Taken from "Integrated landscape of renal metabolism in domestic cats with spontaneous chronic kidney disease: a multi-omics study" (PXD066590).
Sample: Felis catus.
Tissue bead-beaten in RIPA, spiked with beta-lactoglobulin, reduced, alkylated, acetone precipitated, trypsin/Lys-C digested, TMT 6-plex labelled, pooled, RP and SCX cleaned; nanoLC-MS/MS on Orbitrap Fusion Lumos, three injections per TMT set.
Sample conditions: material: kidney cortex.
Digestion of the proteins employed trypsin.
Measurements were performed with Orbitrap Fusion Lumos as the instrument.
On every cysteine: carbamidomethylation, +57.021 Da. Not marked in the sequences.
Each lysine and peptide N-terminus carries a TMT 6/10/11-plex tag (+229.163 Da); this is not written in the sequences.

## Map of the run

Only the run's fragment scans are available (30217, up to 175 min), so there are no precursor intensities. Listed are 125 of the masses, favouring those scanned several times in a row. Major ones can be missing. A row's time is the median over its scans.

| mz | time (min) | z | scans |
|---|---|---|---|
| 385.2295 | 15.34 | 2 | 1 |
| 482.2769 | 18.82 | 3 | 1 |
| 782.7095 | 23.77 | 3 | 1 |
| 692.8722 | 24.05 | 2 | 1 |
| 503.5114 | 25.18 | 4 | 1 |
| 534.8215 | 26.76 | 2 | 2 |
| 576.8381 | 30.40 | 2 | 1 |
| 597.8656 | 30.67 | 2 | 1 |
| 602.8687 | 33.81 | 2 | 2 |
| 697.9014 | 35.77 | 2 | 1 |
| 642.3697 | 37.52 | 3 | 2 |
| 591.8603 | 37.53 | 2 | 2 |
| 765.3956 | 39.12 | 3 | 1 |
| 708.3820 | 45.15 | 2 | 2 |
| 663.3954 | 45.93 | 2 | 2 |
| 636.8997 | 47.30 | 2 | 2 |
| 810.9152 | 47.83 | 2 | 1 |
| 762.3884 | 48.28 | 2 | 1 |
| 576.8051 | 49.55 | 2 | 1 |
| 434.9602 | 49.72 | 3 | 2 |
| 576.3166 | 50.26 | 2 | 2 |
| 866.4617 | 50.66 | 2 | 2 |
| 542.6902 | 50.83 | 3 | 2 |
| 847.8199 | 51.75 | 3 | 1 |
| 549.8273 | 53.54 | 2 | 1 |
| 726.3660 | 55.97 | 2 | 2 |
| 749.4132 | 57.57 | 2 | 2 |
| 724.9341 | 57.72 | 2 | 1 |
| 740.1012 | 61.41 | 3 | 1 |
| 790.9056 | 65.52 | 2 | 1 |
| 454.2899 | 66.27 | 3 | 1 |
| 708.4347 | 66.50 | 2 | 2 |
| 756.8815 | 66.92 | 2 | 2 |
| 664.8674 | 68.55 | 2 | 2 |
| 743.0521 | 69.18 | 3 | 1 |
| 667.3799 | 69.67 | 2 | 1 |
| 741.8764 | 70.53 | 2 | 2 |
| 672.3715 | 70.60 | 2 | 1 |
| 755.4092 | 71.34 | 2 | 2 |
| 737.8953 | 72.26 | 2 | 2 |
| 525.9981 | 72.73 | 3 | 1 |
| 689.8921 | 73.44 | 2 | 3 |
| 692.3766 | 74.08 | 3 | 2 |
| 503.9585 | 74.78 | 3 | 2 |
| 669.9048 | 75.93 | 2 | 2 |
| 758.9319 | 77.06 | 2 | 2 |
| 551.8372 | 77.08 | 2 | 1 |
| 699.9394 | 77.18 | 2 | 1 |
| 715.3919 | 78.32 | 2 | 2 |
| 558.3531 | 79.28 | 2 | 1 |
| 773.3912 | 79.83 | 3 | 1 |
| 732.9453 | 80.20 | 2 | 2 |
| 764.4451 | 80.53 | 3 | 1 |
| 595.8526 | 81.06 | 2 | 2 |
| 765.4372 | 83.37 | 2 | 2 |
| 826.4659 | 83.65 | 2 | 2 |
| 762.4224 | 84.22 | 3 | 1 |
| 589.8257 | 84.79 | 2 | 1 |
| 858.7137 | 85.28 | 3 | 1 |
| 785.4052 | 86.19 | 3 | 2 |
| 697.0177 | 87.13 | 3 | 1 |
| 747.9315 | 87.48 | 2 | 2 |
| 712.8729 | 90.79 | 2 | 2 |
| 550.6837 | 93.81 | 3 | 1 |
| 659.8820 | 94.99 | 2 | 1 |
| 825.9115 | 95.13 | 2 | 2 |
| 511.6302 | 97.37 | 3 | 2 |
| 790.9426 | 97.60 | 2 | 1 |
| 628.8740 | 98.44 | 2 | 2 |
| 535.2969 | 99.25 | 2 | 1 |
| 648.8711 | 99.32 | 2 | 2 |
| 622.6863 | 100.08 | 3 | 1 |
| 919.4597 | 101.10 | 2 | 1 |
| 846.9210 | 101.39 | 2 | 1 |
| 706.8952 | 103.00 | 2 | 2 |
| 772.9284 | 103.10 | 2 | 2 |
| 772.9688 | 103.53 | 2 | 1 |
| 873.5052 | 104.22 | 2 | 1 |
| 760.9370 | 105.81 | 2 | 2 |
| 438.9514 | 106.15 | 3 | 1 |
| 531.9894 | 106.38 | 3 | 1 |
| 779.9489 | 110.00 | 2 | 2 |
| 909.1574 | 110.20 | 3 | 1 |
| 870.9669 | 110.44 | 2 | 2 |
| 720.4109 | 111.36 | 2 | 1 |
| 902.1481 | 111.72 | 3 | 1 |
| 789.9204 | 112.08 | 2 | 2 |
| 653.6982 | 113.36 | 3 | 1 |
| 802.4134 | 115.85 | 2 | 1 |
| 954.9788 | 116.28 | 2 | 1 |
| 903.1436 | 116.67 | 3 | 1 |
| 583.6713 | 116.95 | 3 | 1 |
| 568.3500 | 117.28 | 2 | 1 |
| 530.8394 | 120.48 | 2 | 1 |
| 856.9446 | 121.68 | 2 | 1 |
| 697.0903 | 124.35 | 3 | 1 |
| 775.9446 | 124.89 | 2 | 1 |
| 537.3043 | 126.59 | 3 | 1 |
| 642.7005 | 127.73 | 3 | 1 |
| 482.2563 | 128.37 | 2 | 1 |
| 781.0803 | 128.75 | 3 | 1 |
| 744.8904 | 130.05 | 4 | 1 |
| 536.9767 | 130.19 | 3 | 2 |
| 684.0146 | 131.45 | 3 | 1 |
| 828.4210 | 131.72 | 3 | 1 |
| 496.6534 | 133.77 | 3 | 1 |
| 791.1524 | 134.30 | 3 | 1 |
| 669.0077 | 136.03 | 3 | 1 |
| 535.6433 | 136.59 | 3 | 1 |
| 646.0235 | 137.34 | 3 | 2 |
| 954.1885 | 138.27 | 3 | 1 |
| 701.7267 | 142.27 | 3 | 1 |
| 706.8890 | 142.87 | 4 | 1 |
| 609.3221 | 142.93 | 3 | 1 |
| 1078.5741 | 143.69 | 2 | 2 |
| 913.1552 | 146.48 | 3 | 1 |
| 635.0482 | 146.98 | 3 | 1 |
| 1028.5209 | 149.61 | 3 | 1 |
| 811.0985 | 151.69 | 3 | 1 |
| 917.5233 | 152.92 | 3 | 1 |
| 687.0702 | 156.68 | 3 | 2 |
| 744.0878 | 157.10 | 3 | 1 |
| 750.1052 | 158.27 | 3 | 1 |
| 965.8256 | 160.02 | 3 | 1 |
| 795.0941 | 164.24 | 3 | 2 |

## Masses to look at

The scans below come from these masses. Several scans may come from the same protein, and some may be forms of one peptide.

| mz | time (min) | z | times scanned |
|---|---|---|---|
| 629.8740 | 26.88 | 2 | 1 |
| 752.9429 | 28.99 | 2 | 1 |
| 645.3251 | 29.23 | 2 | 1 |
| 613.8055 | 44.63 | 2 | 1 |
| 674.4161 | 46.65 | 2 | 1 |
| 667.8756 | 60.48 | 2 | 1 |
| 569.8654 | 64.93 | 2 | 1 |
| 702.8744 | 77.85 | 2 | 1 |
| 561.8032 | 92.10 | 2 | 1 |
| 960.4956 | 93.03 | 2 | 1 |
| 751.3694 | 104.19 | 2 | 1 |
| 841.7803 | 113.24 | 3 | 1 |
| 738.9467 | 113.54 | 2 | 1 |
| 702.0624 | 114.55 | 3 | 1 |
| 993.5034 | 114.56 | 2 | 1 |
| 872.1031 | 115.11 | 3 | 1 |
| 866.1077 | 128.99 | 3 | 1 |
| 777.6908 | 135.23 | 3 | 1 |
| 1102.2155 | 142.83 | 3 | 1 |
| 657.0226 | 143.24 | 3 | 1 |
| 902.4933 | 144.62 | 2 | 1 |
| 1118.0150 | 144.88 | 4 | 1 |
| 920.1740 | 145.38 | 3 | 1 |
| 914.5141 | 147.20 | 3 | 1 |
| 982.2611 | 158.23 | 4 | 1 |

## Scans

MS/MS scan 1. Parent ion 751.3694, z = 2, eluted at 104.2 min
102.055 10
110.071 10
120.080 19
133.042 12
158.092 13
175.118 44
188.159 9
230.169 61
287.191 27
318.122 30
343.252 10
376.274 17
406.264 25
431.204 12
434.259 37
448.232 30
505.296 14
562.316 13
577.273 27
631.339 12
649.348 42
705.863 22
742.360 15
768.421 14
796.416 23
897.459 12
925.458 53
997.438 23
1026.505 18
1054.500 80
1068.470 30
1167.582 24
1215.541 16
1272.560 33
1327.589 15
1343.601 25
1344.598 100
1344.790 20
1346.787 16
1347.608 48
What each peak is: 175.12 = y1, 448.23 = y3, 577.27 = y4, 997.44 = y8, 1068.47 = y9, 1215.54 = y10, 287.19 = b1, 434.26 = b2, 505.30 = b3, 562.32 = b4, 649.35 = b5, 796.42 = b6, 925.46 = b7, 1054.50 = b8, 1167.58 = b9, 158.09 = y1-NH3, 318.12 = y2-NH3, 431.20 = y3-NH3, 631.34 = b5-H2O, 406.26 = a2, 768.42 = a6, 897.46 = a7, 1026.51 = a8, 742.36 = p-H2O++, 102.06 = imm E, 120.08 = imm F, 133.04 = imm C(cam), 230.17 = intact tag
Candidate: GFAGSFEELCR
How sure: confident, 99%

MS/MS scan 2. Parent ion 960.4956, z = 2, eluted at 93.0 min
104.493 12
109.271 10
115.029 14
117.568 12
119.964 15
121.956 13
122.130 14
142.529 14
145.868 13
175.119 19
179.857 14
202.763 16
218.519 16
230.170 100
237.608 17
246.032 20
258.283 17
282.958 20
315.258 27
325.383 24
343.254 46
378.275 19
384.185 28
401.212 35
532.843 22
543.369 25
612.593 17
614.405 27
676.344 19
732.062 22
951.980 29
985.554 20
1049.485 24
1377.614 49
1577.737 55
What each peak is: 175.12 = y1, 401.21 = y3, 676.34 = y5, 1049.49 = y8, 1377.61 = y11, 1577.74 = y13, 343.25 = b1, 543.37 = b3, 614.41 = b4, 985.55 = b7, 384.19 = y3-NH3, 315.26 = a1, 951.98 = p-NH3++, 230.17 = intact tag
Candidate: ITVAEQNCVFQPER
How sure: confident, 99%

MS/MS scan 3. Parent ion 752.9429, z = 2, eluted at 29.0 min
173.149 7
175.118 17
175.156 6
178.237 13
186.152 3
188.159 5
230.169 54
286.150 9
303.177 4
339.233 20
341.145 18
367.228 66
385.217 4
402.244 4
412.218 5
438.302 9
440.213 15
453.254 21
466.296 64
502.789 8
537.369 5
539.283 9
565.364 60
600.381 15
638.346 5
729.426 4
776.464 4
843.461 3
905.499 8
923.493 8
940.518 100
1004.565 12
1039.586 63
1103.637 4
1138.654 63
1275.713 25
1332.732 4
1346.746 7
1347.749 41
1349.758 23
What each peak is: 175.12 = y1, 303.18 = y2, 402.24 = y3, 600.38 = y5, 729.43 = y6, 843.46 = y7, 940.52 = y8, 1039.59 = y9, 1138.65 = y10, 367.23 = b1, 466.30 = b2, 565.36 = b3, 776.46 = b5, 905.50 = b6, 453.25 = b6++, 1004.57 = b7, 502.79 = b7++, 1103.64 = b8, 286.15 = y2-NH3, 385.22 = y3-NH3, 923.49 = y8-NH3, 339.23 = a1, 438.30 = a2, 537.37 = a3, 341.15 = int(PNE), 440.21 = int(VPNE), 539.28 = int(PNEVV), 638.35 = int(PNEVVV), 230.17 = intact tag
Candidate: HVVPNEVVVQR
How sure: confident, 99%

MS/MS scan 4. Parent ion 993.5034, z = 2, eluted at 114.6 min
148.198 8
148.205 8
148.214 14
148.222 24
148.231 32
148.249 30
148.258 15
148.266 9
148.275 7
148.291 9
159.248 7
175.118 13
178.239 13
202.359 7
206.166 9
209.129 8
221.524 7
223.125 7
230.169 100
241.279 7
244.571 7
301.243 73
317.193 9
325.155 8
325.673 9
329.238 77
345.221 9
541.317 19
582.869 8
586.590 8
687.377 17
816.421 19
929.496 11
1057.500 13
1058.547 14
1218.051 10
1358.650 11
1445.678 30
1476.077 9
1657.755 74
What each peak is: 175.12 = y1, 317.19 = y3, 687.38 = y7, 816.42 = y8, 929.50 = y9, 1058.55 = y10, 1358.65 = y13, 1445.68 = y14, 1657.76 = y16, 329.24 = b1, 541.32 = b3, 1057.50 = b8, 301.24 = a1, 230.17 = intact tag
Candidate: VPDSGNEEIEAAVEAAR
How sure: confident, 99%

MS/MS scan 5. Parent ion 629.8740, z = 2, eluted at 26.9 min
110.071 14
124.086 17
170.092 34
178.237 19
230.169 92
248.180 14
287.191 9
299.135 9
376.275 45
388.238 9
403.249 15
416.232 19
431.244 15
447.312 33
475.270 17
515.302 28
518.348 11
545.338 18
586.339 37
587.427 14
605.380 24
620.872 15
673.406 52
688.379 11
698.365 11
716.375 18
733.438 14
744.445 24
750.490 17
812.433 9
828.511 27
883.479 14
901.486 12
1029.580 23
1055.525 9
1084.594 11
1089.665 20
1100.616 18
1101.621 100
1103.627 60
What each peak is: 376.28 = y1, 447.31 = y2, 673.41 = y4, 744.45 = y5, 287.19 = b1, 416.23 = b2, 515.30 = b3, 586.34 = b4, 812.43 = b6, 388.24 = a2, 620.87 = p-H2O++, 230.17 = intact tag
Candidate: GEVAPEAK
How sure: confident, 99%

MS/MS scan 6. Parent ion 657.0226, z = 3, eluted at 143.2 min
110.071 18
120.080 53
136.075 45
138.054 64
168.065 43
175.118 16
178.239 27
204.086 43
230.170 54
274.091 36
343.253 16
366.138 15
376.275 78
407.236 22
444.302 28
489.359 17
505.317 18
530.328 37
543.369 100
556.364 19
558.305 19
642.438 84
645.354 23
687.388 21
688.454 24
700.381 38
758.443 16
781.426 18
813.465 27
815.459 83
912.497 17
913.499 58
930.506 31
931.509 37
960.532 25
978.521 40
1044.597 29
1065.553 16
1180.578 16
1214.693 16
What each peak is: 175.12 = y1, 530.33 = y4, 645.35 = y5, 758.44 = y6, 815.46 = y7, 978.52 = y8, 1065.55 = y9, 1180.58 = y10, 444.30 = b2, 543.37 = b3, 642.44 = b4, 136.08 = imm Y, 230.17 = intact tag
Candidate: TIVVM[+15.9949]DSYGIDLLER
How sure: confident, 98%

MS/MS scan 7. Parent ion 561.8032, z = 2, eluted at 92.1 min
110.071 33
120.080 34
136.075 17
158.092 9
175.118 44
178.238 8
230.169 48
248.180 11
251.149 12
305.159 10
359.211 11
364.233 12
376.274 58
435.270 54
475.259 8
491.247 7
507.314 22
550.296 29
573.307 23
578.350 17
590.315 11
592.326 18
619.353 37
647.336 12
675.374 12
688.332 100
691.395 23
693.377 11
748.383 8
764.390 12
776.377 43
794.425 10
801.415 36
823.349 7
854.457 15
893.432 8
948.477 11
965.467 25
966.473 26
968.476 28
What each peak is: 175.12 = y1, 435.27 = y3, 550.30 = y4, 764.39 = y6, 359.21 = b1, 573.31 = b3, 688.33 = b4, 801.42 = b5, 948.48 = b6, 158.09 = y1-NH3, 305.16 = y2-NH3, 120.08 = imm F, 230.17 = intact tag
Candidate: EVDDLFR
How sure: confident, 99%

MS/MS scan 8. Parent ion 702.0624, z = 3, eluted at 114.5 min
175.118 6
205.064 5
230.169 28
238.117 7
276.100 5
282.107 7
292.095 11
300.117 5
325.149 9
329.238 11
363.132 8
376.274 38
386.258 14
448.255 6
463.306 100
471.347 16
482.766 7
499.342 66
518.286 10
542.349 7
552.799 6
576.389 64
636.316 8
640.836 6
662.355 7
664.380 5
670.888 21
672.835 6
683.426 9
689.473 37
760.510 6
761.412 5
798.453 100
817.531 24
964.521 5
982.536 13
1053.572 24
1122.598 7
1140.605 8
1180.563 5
What each peak is: 376.27 = y1, 463.31 = y2, 576.39 = y3, 689.47 = y4, 760.51 = y5, 817.53 = y6, 329.24 = b1, 386.26 = b2, 499.34 = b3, 683.43 = b5, 798.45 = b6, 982.54 = b8, 1053.57 = b9, 1140.61 = b10, 964.52 = b8-H2O, 1122.60 = b10-H2O, 471.35 = a3, 205.06 = int(M[+15.9949]G), 276.10 = int(M[+15.9949]GA), 282.11 = int(PSD-H2O), 292.10 = int(SM[+15.9949]G), 300.12 = int(PSD), 363.13 = int(ASM[+15.9949]G), 230.17 = intact tag
Candidate: VGIPSDPSASM[+15.9949]GALISK
How sure: confident, 99%

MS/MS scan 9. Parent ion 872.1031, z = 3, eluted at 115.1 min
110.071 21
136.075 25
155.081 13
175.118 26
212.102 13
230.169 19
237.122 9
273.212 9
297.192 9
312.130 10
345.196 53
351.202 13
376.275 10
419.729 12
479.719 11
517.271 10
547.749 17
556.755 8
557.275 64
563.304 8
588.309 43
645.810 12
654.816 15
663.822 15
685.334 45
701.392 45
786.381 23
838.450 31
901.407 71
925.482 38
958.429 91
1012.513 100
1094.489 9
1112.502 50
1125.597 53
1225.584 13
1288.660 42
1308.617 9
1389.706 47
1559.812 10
What each peak is: 175.12 = y1, 517.27 = y4, 588.31 = y5, 701.39 = y6, 351.20 = y6++, 838.45 = y7, 419.73 = y7++, 925.48 = y8, 1012.51 = y9, 1125.60 = y10, 563.30 = y10++, 1288.66 = y11, 1389.71 = y12, 1559.81 = y14, 345.20 = b1, 557.28 = b3, 685.33 = b4, 786.38 = b5, 901.41 = b6, 958.43 = b7, 1112.50 = b9, 1225.58 = b10, 1094.49 = b9-H2O, 1308.62 = b11-H2O, 155.08 = int(GP), 212.10 = int(GPG), 312.13 = int(SSH), 110.07 = imm H, 136.08 = imm Y, 230.17 = intact tag
Candidate: DPDQTDGPGLTYLSSHIANVER
How sure: confident, 99%

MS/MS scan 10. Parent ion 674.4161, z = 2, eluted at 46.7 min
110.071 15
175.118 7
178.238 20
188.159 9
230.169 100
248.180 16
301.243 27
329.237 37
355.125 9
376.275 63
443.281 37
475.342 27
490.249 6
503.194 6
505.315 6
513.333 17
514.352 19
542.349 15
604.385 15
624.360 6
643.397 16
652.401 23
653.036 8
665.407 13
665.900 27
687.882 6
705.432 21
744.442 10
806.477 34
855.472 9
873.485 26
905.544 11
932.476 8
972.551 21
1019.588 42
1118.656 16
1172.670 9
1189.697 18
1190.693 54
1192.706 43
What each peak is: 376.28 = y1, 475.34 = y2, 604.39 = y3, 705.43 = y4, 806.48 = y5, 905.54 = y6, 1019.59 = y7, 329.24 = b1, 443.28 = b2, 542.35 = b3, 643.40 = b4, 744.44 = b5, 873.49 = b6, 972.55 = b7, 855.47 = b6-H2O, 301.24 = a1, 514.35 = a3, 665.41 = p-H2O++, 665.90 = p-NH3++, 230.17 = intact tag
Candidate: VNVTTEVK
How sure: confident, 99%

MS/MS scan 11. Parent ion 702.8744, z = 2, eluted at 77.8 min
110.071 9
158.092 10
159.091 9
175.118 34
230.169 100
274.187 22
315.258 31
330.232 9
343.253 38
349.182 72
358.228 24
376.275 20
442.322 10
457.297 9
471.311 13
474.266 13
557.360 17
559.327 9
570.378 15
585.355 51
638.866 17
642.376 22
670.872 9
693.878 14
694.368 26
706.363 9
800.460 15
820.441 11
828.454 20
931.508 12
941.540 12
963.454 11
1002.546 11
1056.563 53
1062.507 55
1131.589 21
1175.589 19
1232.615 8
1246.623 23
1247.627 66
What each peak is: 175.12 = y1, 349.18 = y3, 343.25 = b1, 457.30 = b2, 585.36 = b3, 642.38 = b4, 828.45 = b5, 941.54 = b6, 1056.56 = b7, 158.09 = y1-NH3, 315.26 = a1, 557.36 = a3, 800.46 = a5, 159.09 = imm W, 230.17 = intact tag
Candidate: INQGWLDSSR
How sure: confident, 99%
Looks chimeric with: IVQMTEAEVR, 2+, precursor 702.89. Ions: 274.19 = y2, 442.32 = b2, 474.27 = y4, 570.38 = b3, 931.51 = b6, 963.45 = y8, 1002.55 = b7, 1131.59 = b8

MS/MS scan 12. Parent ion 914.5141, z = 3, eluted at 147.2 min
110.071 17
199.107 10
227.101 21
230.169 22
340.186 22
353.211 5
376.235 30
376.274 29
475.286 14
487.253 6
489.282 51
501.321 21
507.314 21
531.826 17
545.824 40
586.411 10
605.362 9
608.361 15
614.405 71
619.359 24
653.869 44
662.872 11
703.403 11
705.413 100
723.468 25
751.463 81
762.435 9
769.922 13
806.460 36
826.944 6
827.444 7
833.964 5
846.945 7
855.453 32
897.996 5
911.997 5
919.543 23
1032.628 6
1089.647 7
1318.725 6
What each peak is: 376.27 = y1, 507.31 = y2, 608.36 = y3, 705.41 = y4, 353.21 = y4++, 806.46 = y5, 919.54 = y6, 1032.63 = y7, 1089.65 = y8, 1318.73 = y10, 501.32 = b3, 614.41 = b4, 751.46 = b5, 376.24 = b5++, 489.28 = b7++, 545.82 = b8++, 619.36 = b9++, 662.87 = b10++, 769.92 = b12++, 826.94 = b13++, 855.45 = b14++, 912.00 = b15++, 653.87 = b10-H2O++, 703.40 = b11-H2O++, 846.95 = b14-NH3++, 586.41 = a4, 723.47 = a5, 199.11 = int(TP), 227.10 = int(PE), 340.19 = int(PEL), 487.25 = int(PELF), 110.07 = imm H, 230.17 = intact tag, 827.44 = b13++ isotope
Candidate: GITLHPELFSVDNGLLTPTMK
How sure: confident, 99%

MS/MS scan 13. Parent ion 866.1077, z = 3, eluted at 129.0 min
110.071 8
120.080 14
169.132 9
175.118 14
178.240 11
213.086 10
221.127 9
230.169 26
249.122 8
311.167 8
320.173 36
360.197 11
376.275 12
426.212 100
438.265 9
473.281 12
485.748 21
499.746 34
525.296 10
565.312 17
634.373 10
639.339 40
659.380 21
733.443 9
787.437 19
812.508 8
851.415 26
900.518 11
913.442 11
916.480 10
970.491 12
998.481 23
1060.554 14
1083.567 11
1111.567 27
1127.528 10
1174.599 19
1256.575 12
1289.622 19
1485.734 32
What each peak is: 175.12 = y1, 360.20 = y3, 473.28 = y4, 659.38 = y6, 787.44 = y7, 900.52 = y8, 1060.55 = y9, 1174.60 = y10, 1289.62 = y11, 1485.73 = y13, 438.27 = b2, 525.30 = b3, 639.34 = b4, 320.17 = b4++, 851.42 = b6, 426.21 = b6++, 998.48 = b7, 499.75 = b7++, 1111.57 = b8, 970.49 = y17-H2O++, 311.17 = b4-H2O++, 1083.57 = a8, 213.09 = int(PD), 110.07 = imm H, 120.08 = imm F, 230.17 = intact tag
Candidate: AHSNPDFLPVDNCLQSVLGQR
How sure: confident, 99%

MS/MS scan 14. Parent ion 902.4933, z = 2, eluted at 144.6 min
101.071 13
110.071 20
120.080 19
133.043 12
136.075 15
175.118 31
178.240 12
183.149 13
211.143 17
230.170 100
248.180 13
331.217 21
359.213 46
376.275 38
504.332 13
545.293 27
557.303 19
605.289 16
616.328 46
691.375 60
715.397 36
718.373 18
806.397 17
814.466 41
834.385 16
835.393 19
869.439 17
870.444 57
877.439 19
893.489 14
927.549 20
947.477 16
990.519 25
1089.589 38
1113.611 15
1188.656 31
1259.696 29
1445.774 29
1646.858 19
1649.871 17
What each peak is: 175.12 = y1, 691.38 = y7, 806.40 = y8, 877.44 = y9, 990.52 = y10, 1089.59 = y11, 1188.66 = y12, 1259.70 = y13, 1445.77 = y14, 359.21 = b1, 545.29 = b2, 616.33 = b3, 715.40 = b4, 814.47 = b5, 927.55 = b6, 1113.61 = b8, 331.22 = a1, 893.49 = p-H2O++, 230.17 = intact tag
Candidate: EWAVVLADTAVTSGR
How sure: confident, 99%

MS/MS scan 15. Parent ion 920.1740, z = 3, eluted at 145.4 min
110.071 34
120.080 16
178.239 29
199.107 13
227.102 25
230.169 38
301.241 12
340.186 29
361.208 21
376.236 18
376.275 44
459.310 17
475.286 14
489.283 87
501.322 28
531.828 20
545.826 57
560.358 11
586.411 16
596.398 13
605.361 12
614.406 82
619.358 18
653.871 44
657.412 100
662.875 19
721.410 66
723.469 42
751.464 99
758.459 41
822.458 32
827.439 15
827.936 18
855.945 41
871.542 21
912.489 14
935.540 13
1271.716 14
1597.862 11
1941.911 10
Relative to scan 12, this peptide measures about 16.98 Da heavier. Shared peaks include scan 12's b4, b5, b5++, b7++, b8++, b9++, b10++ and y1.
What each peak is: 376.28 = y1, 721.41 = y4, 361.21 = y4++, 822.46 = y5, 935.54 = y6, 501.32 = b3, 614.41 = b4, 751.46 = b5, 376.24 = b5++, 489.28 = b7++, 545.83 = b8++, 619.36 = b9++, 662.88 = b10++, 827.44 = b13++, 855.95 = b14++, 912.49 = b15++, 459.31 = y2-CH4SO, 560.36 = y3-CH4SO, 657.41 = y4-CH4SO, 758.46 = y5-CH4SO, 871.54 = y6-CH4SO, 596.40 = b4-H2O, 653.87 = b10-H2O++, 586.41 = a4, 723.47 = a5, 199.11 = int(TP), 227.10 = int(PE), 340.19 = int(PEL), 110.07 = imm H, 120.08 = imm F, 230.17 = intact tag, 827.94 = b13++ isotope
Candidate: GITLHPELFSVDN[+0.9840]GLLTPTM[+15.9949]K
How sure: probable, 90%

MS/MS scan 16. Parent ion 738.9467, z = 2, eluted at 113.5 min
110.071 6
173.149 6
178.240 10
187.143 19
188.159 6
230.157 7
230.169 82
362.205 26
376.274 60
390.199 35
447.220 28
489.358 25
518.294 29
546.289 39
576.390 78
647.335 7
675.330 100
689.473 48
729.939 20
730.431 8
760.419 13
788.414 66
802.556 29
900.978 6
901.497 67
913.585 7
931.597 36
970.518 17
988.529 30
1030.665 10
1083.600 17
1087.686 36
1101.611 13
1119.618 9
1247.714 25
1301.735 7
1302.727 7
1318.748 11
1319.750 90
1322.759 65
What each peak is: 376.27 = y1, 489.36 = y2, 576.39 = y3, 689.47 = y4, 802.56 = y5, 931.60 = y6, 1030.67 = y7, 1087.69 = y8, 390.20 = b1, 447.22 = b2, 546.29 = b3, 675.33 = b4, 788.41 = b5, 901.50 = b6, 988.53 = b7, 1101.61 = b8, 913.59 = y6-H2O, 970.52 = b7-H2O, 1083.60 = b8-H2O, 362.21 = a1, 518.29 = a3, 647.34 = a4, 760.42 = a5, 729.94 = p-H2O++, 730.43 = p-NH3++, 230.17 = intact tag
Candidate: CGVEIISLK
How sure: confident, 99%

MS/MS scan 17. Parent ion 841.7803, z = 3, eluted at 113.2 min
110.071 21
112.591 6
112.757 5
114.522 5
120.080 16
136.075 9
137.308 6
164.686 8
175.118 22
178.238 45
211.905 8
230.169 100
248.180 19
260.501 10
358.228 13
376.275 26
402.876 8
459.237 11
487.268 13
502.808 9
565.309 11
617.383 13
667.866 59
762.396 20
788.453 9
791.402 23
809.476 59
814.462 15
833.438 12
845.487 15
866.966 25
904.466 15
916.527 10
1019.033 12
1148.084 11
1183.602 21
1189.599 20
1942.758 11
What each peak is: 175.12 = y1, 565.31 = y5, 791.40 = y7, 667.87 = y10++, 1019.03 = y18++, 358.23 = b1, 487.27 = b2, 762.40 = b5, 833.44 = b6, 904.47 = b7, 1189.60 = b10, 866.97 = b13++, 120.08 = imm F, 230.17 = intact tag
Candidate: QEGFAAALGDGKEPEGVFSR
How sure: probable, 90%

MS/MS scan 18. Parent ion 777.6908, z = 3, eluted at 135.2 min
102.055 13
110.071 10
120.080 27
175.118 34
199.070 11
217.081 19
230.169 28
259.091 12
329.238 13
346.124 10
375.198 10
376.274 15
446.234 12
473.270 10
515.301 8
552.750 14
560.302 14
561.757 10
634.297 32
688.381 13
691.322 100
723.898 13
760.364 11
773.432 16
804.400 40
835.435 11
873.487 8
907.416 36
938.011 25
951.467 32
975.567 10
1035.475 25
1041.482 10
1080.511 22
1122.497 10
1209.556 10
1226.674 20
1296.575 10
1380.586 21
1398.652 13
What each peak is: 175.12 = y1, 375.20 = y3, 446.23 = y4, 634.30 = y6, 691.32 = y7, 804.40 = y8, 951.47 = y9, 1080.51 = y10, 1209.56 = y11, 1296.58 = y12, 473.27 = b2, 560.30 = b3, 907.42 = b6, 1035.48 = b7, 1122.50 = b8, 1380.59 = b10, 760.36 = b5-H2O, 199.07 = int(SE-H2O), 217.08 = int(SE), 259.09 = int(EE), 346.12 = int(SEE), 102.06 = imm E, 120.08 = imm F, 230.17 = intact tag
Candidate: GWSMSEQSEEFIGGMAAER
How sure: confident, 99%

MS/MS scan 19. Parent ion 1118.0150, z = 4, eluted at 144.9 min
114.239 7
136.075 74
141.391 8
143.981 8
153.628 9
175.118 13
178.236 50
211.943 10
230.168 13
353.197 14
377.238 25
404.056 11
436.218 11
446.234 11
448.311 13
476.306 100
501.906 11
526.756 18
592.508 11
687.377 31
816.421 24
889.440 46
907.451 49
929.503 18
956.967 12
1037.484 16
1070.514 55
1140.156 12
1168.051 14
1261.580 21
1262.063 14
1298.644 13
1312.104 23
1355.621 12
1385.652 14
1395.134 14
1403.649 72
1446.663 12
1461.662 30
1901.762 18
Relative to scan 4, the neutral mass is about 2483.04 Da heavier. Shared peaks include scan 4's y1, y7, y8 and y9.
What each peak is: 175.12 = y1, 446.23 = y4, 687.38 = y7, 816.42 = y8, 929.50 = y9, 956.97 = y18++, 1168.05 = y21++, 1403.65 = y26++, 377.24 = b1, 476.31 = b2, 907.45 = b6, 1070.51 = b7, 1385.65 = b10, 1395.13 = y26-NH3++, 889.44 = b6-H2O, 1446.66 = b23-NH3++, 448.31 = a2, 136.08 = imm Y, 230.17 = intact tag
Candidate: FVPCSSYIDSYDPSTGEVYCRVPDSGNEEIEAAVEAAR
How sure: probable, 90%

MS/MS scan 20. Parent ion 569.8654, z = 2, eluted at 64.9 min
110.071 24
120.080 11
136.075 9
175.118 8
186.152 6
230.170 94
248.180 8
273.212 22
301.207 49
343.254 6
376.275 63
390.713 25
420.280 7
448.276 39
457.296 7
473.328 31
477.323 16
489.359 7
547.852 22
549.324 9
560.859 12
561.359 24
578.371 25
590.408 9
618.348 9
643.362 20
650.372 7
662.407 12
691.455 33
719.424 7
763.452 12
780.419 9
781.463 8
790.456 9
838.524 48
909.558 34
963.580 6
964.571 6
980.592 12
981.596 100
What each peak is: none made
Candidate: unknown

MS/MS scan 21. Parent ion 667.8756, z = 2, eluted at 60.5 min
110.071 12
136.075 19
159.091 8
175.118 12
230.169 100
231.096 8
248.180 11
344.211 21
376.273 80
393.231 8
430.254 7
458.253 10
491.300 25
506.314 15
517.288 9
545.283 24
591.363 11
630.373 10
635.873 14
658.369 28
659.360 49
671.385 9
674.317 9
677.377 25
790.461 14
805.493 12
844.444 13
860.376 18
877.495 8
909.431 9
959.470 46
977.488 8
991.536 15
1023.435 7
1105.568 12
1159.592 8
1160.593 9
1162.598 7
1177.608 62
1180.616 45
What each peak is: 376.27 = y1, 491.30 = y2, 677.38 = y3, 790.46 = y4, 877.50 = y5, 991.54 = y6, 344.21 = b1, 458.25 = b2, 545.28 = b3, 658.37 = b4, 844.44 = b5, 959.47 = b6, 430.25 = a2, 517.29 = a3, 630.37 = a4, 659.36 = p-NH3++, 159.09 = imm W, 230.17 = intact tag
Candidate: NNSLWDK
How sure: confident, 99%

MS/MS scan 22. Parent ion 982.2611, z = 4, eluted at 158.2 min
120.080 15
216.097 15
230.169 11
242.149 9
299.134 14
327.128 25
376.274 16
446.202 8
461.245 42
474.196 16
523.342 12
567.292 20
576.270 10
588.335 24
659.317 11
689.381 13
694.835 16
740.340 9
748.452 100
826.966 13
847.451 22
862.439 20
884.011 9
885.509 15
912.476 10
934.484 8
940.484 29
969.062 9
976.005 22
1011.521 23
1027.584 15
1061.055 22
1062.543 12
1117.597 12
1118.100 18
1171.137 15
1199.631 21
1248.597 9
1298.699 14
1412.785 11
What each peak is: 461.25 = y4, 576.27 = y5, 862.44 = y14++, 940.48 = y16++, 976.01 = y17++, 1011.52 = y18++, 1061.06 = y19++, 1117.60 = y20++, 588.34 = b3, 689.38 = b4, 847.45 = b6, 934.48 = b7, 1062.54 = b8, 1248.60 = b10, 242.15 = int(VAA), 120.08 = imm F, 230.17 = intact tag, 1118.10 = y20++ isotope
Candidate: NMITGTSQADCAVLIVAAGVGEFEAGISKN[+0.9840]GQTR at M+1
How sure: probable, 90%

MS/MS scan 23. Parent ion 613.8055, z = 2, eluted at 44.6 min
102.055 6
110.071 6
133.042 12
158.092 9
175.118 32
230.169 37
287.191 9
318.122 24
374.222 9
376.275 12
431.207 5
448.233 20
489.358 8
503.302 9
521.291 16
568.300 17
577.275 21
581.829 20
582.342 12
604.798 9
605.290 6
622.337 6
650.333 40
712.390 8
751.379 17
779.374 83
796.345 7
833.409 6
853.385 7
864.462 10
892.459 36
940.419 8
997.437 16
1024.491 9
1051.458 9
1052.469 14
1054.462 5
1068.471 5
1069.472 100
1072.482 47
Relative to scan 1, this peptide measures about 275.13 Da lighter. The peaks in common include that scan's b1, y1, y3 and y4. Shifted by that mass: scan 1's b5 to 374.22 (b2 here), b6 to 521.29 (b3 here), b7 to 650.33 (b4 here), b8 to 779.37 (b5 here), b9 to 892.46 (b6 here).
What each peak is: 175.12 = y1, 448.23 = y3, 577.28 = y4, 853.39 = y6, 940.42 = y7, 287.19 = b1, 374.22 = b2, 521.29 = b3, 650.33 = b4, 779.37 = b5, 892.46 = b6, 158.09 = y1-NH3, 318.12 = y2-NH3, 431.21 = y3-NH3, 622.34 = a4, 751.38 = a5, 864.46 = a6, 604.80 = p-H2O++, 605.29 = p-NH3++, 102.06 = imm E, 133.04 = imm C(cam), 230.17 = intact tag
Candidate: GSFEELCR
How sure: confident, 99%

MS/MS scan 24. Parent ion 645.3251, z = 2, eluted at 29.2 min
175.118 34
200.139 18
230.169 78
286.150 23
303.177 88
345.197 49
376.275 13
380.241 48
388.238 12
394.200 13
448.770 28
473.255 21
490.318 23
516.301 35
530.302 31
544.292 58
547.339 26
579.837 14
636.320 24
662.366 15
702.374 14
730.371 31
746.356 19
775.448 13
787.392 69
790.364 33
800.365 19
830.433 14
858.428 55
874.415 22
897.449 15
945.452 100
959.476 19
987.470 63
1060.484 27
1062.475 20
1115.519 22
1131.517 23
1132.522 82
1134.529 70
What each peak is: 175.12 = y1, 303.18 = y2, 746.36 = y6, 874.42 = y8, 945.45 = y9, 345.20 = b1, 473.26 = b3, 544.29 = b4, 730.37 = b5, 787.39 = b6, 858.43 = b7, 987.47 = b8, 286.15 = y2-NH3, 800.37 = y7-NH3, 388.24 = a2, 702.37 = a5, 830.43 = a7, 959.48 = a8, 636.32 = p-H2O++, 230.17 = intact tag
Candidate: DAGAWGAEQR
How sure: confident, 99%

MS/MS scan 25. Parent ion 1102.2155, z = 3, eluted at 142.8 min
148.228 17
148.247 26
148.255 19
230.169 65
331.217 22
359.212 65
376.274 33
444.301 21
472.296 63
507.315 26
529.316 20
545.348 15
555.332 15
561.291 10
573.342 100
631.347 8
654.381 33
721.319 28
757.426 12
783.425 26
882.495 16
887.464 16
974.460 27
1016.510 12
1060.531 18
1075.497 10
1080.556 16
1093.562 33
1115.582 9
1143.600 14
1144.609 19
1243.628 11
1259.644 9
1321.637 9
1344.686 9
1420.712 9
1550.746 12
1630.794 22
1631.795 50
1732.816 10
What each peak is: 631.35 = y5, 887.46 = y8, 1016.51 = y9, 1115.58 = y10, 1243.63 = y11, 1344.69 = y12, 359.21 = b1, 561.29 = b3, 721.32 = b4, 974.46 = b7, 1075.50 = b8, 331.22 = a1, 230.17 = intact tag
Candidate: EAMCPGVTGEDSSLLLATQVEGQATNLQR
How sure: probable, 90%

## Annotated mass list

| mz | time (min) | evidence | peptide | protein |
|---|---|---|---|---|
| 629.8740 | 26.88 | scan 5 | GEVAPEAK | LGALS1 |
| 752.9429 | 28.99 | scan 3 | HVVPNEVVVQR | GSN |
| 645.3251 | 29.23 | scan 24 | DAGAWGAEQR | LGALS1 |
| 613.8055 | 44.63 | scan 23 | GSFEELCR | ACSL1 |
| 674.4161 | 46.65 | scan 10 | VNVTTEVK | EEF1A1 |
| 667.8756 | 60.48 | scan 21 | NNSLWDK | ACSL1 |
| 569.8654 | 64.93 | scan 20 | unlabelled | - |
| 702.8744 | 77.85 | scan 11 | INQGWLDSSR | FERMT2 |
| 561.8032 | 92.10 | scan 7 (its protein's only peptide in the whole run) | EVDDLFR | CALML4 (rests on one peptide) |
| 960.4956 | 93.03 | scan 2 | ITVAEQNCVFQPER | UBA7 |
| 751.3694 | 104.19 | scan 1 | GFAGSFEELCR | ACSL1 |
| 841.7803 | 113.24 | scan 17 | QEGFAAALGDGKEPEGVFSR | Mitochondrial ribosomal protein L20 (A0ABI7YH77) |
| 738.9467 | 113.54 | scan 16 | CGVEIISLK | ACSL1 |
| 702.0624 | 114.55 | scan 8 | VGIPSDPSASM[+15.9949]GALISK | ALDH8A1 |
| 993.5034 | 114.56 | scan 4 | VPDSGNEEIEAAVEAAR | ALDH8A1 |
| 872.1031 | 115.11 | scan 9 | DPDQTDGPGLTYLSSHIANVER | GSN |
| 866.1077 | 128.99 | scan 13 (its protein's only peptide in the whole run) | AHSNPDFLPVDNCLQSVLGQR | STRIP1 (rests on one peptide) |
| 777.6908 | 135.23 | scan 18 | GWSMSEQSEEFIGGMAAER | LIMA1 |
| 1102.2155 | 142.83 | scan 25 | EAMCPGVTGEDSSLLLATQVEGQATNLQR | JUP |
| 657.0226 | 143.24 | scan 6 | TIVVM[+15.9949]DSYGIDLLER | ACSL1 |
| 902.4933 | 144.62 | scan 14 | EWAVVLADTAVTSGR | SPRYD4 |
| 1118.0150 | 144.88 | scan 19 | FVPCSSYIDSYDPSTGEVYCRVPDSGNEEIEAAVEAAR | ALDH8A1 |
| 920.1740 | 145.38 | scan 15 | GITLHPELFSVDN[+0.9840]GLLTPTM[+15.9949]K | ACSL1 |
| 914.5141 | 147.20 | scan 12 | GITLHPELFSVDNGLLTPTMK | ACSL1 |
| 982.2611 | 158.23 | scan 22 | NMITGTSQADCAVLIVAAGVGEFEAGISKN[+0.9840]GQTR at M+1 | EEF1A1 |

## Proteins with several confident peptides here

- Scans 1, 6, 12, 15, 16, 21 and 23: 6 peptides of Long-chain-fatty-acid--CoA ligase (ACSL1, A0ABI7X0L3). These scans cover residues 223-237, 241-249, 408-414, 616-626 and 655-675 of its 698 residues.
- Scans 3 and 9: 2 peptides of Gelsolin (GSN, A0ABI7X3H6). These scans cover residues 187-197 and 407-428 of its 791 residues.
- Scans 4, 8 and 19: 3 peptides of Aldehyde dehydrogenase domain-containing protein (ALDH8A1, A0ABI7X8L8). These scans cover residues 49-86 and 347-363 of its 518 residues.
- Scans 5 and 24: 2 peptides of Galectin (LGALS1, A0ABI8A288). These scans cover residues 45-52 and 88-97 of its 158 residues.
- Scans 10 and 22: 2 peptides of Elongation factor 1-alpha 1 (EEF1A1, Q66RN5). These scans cover residues 101-134 and 283-290 of its 462 residues.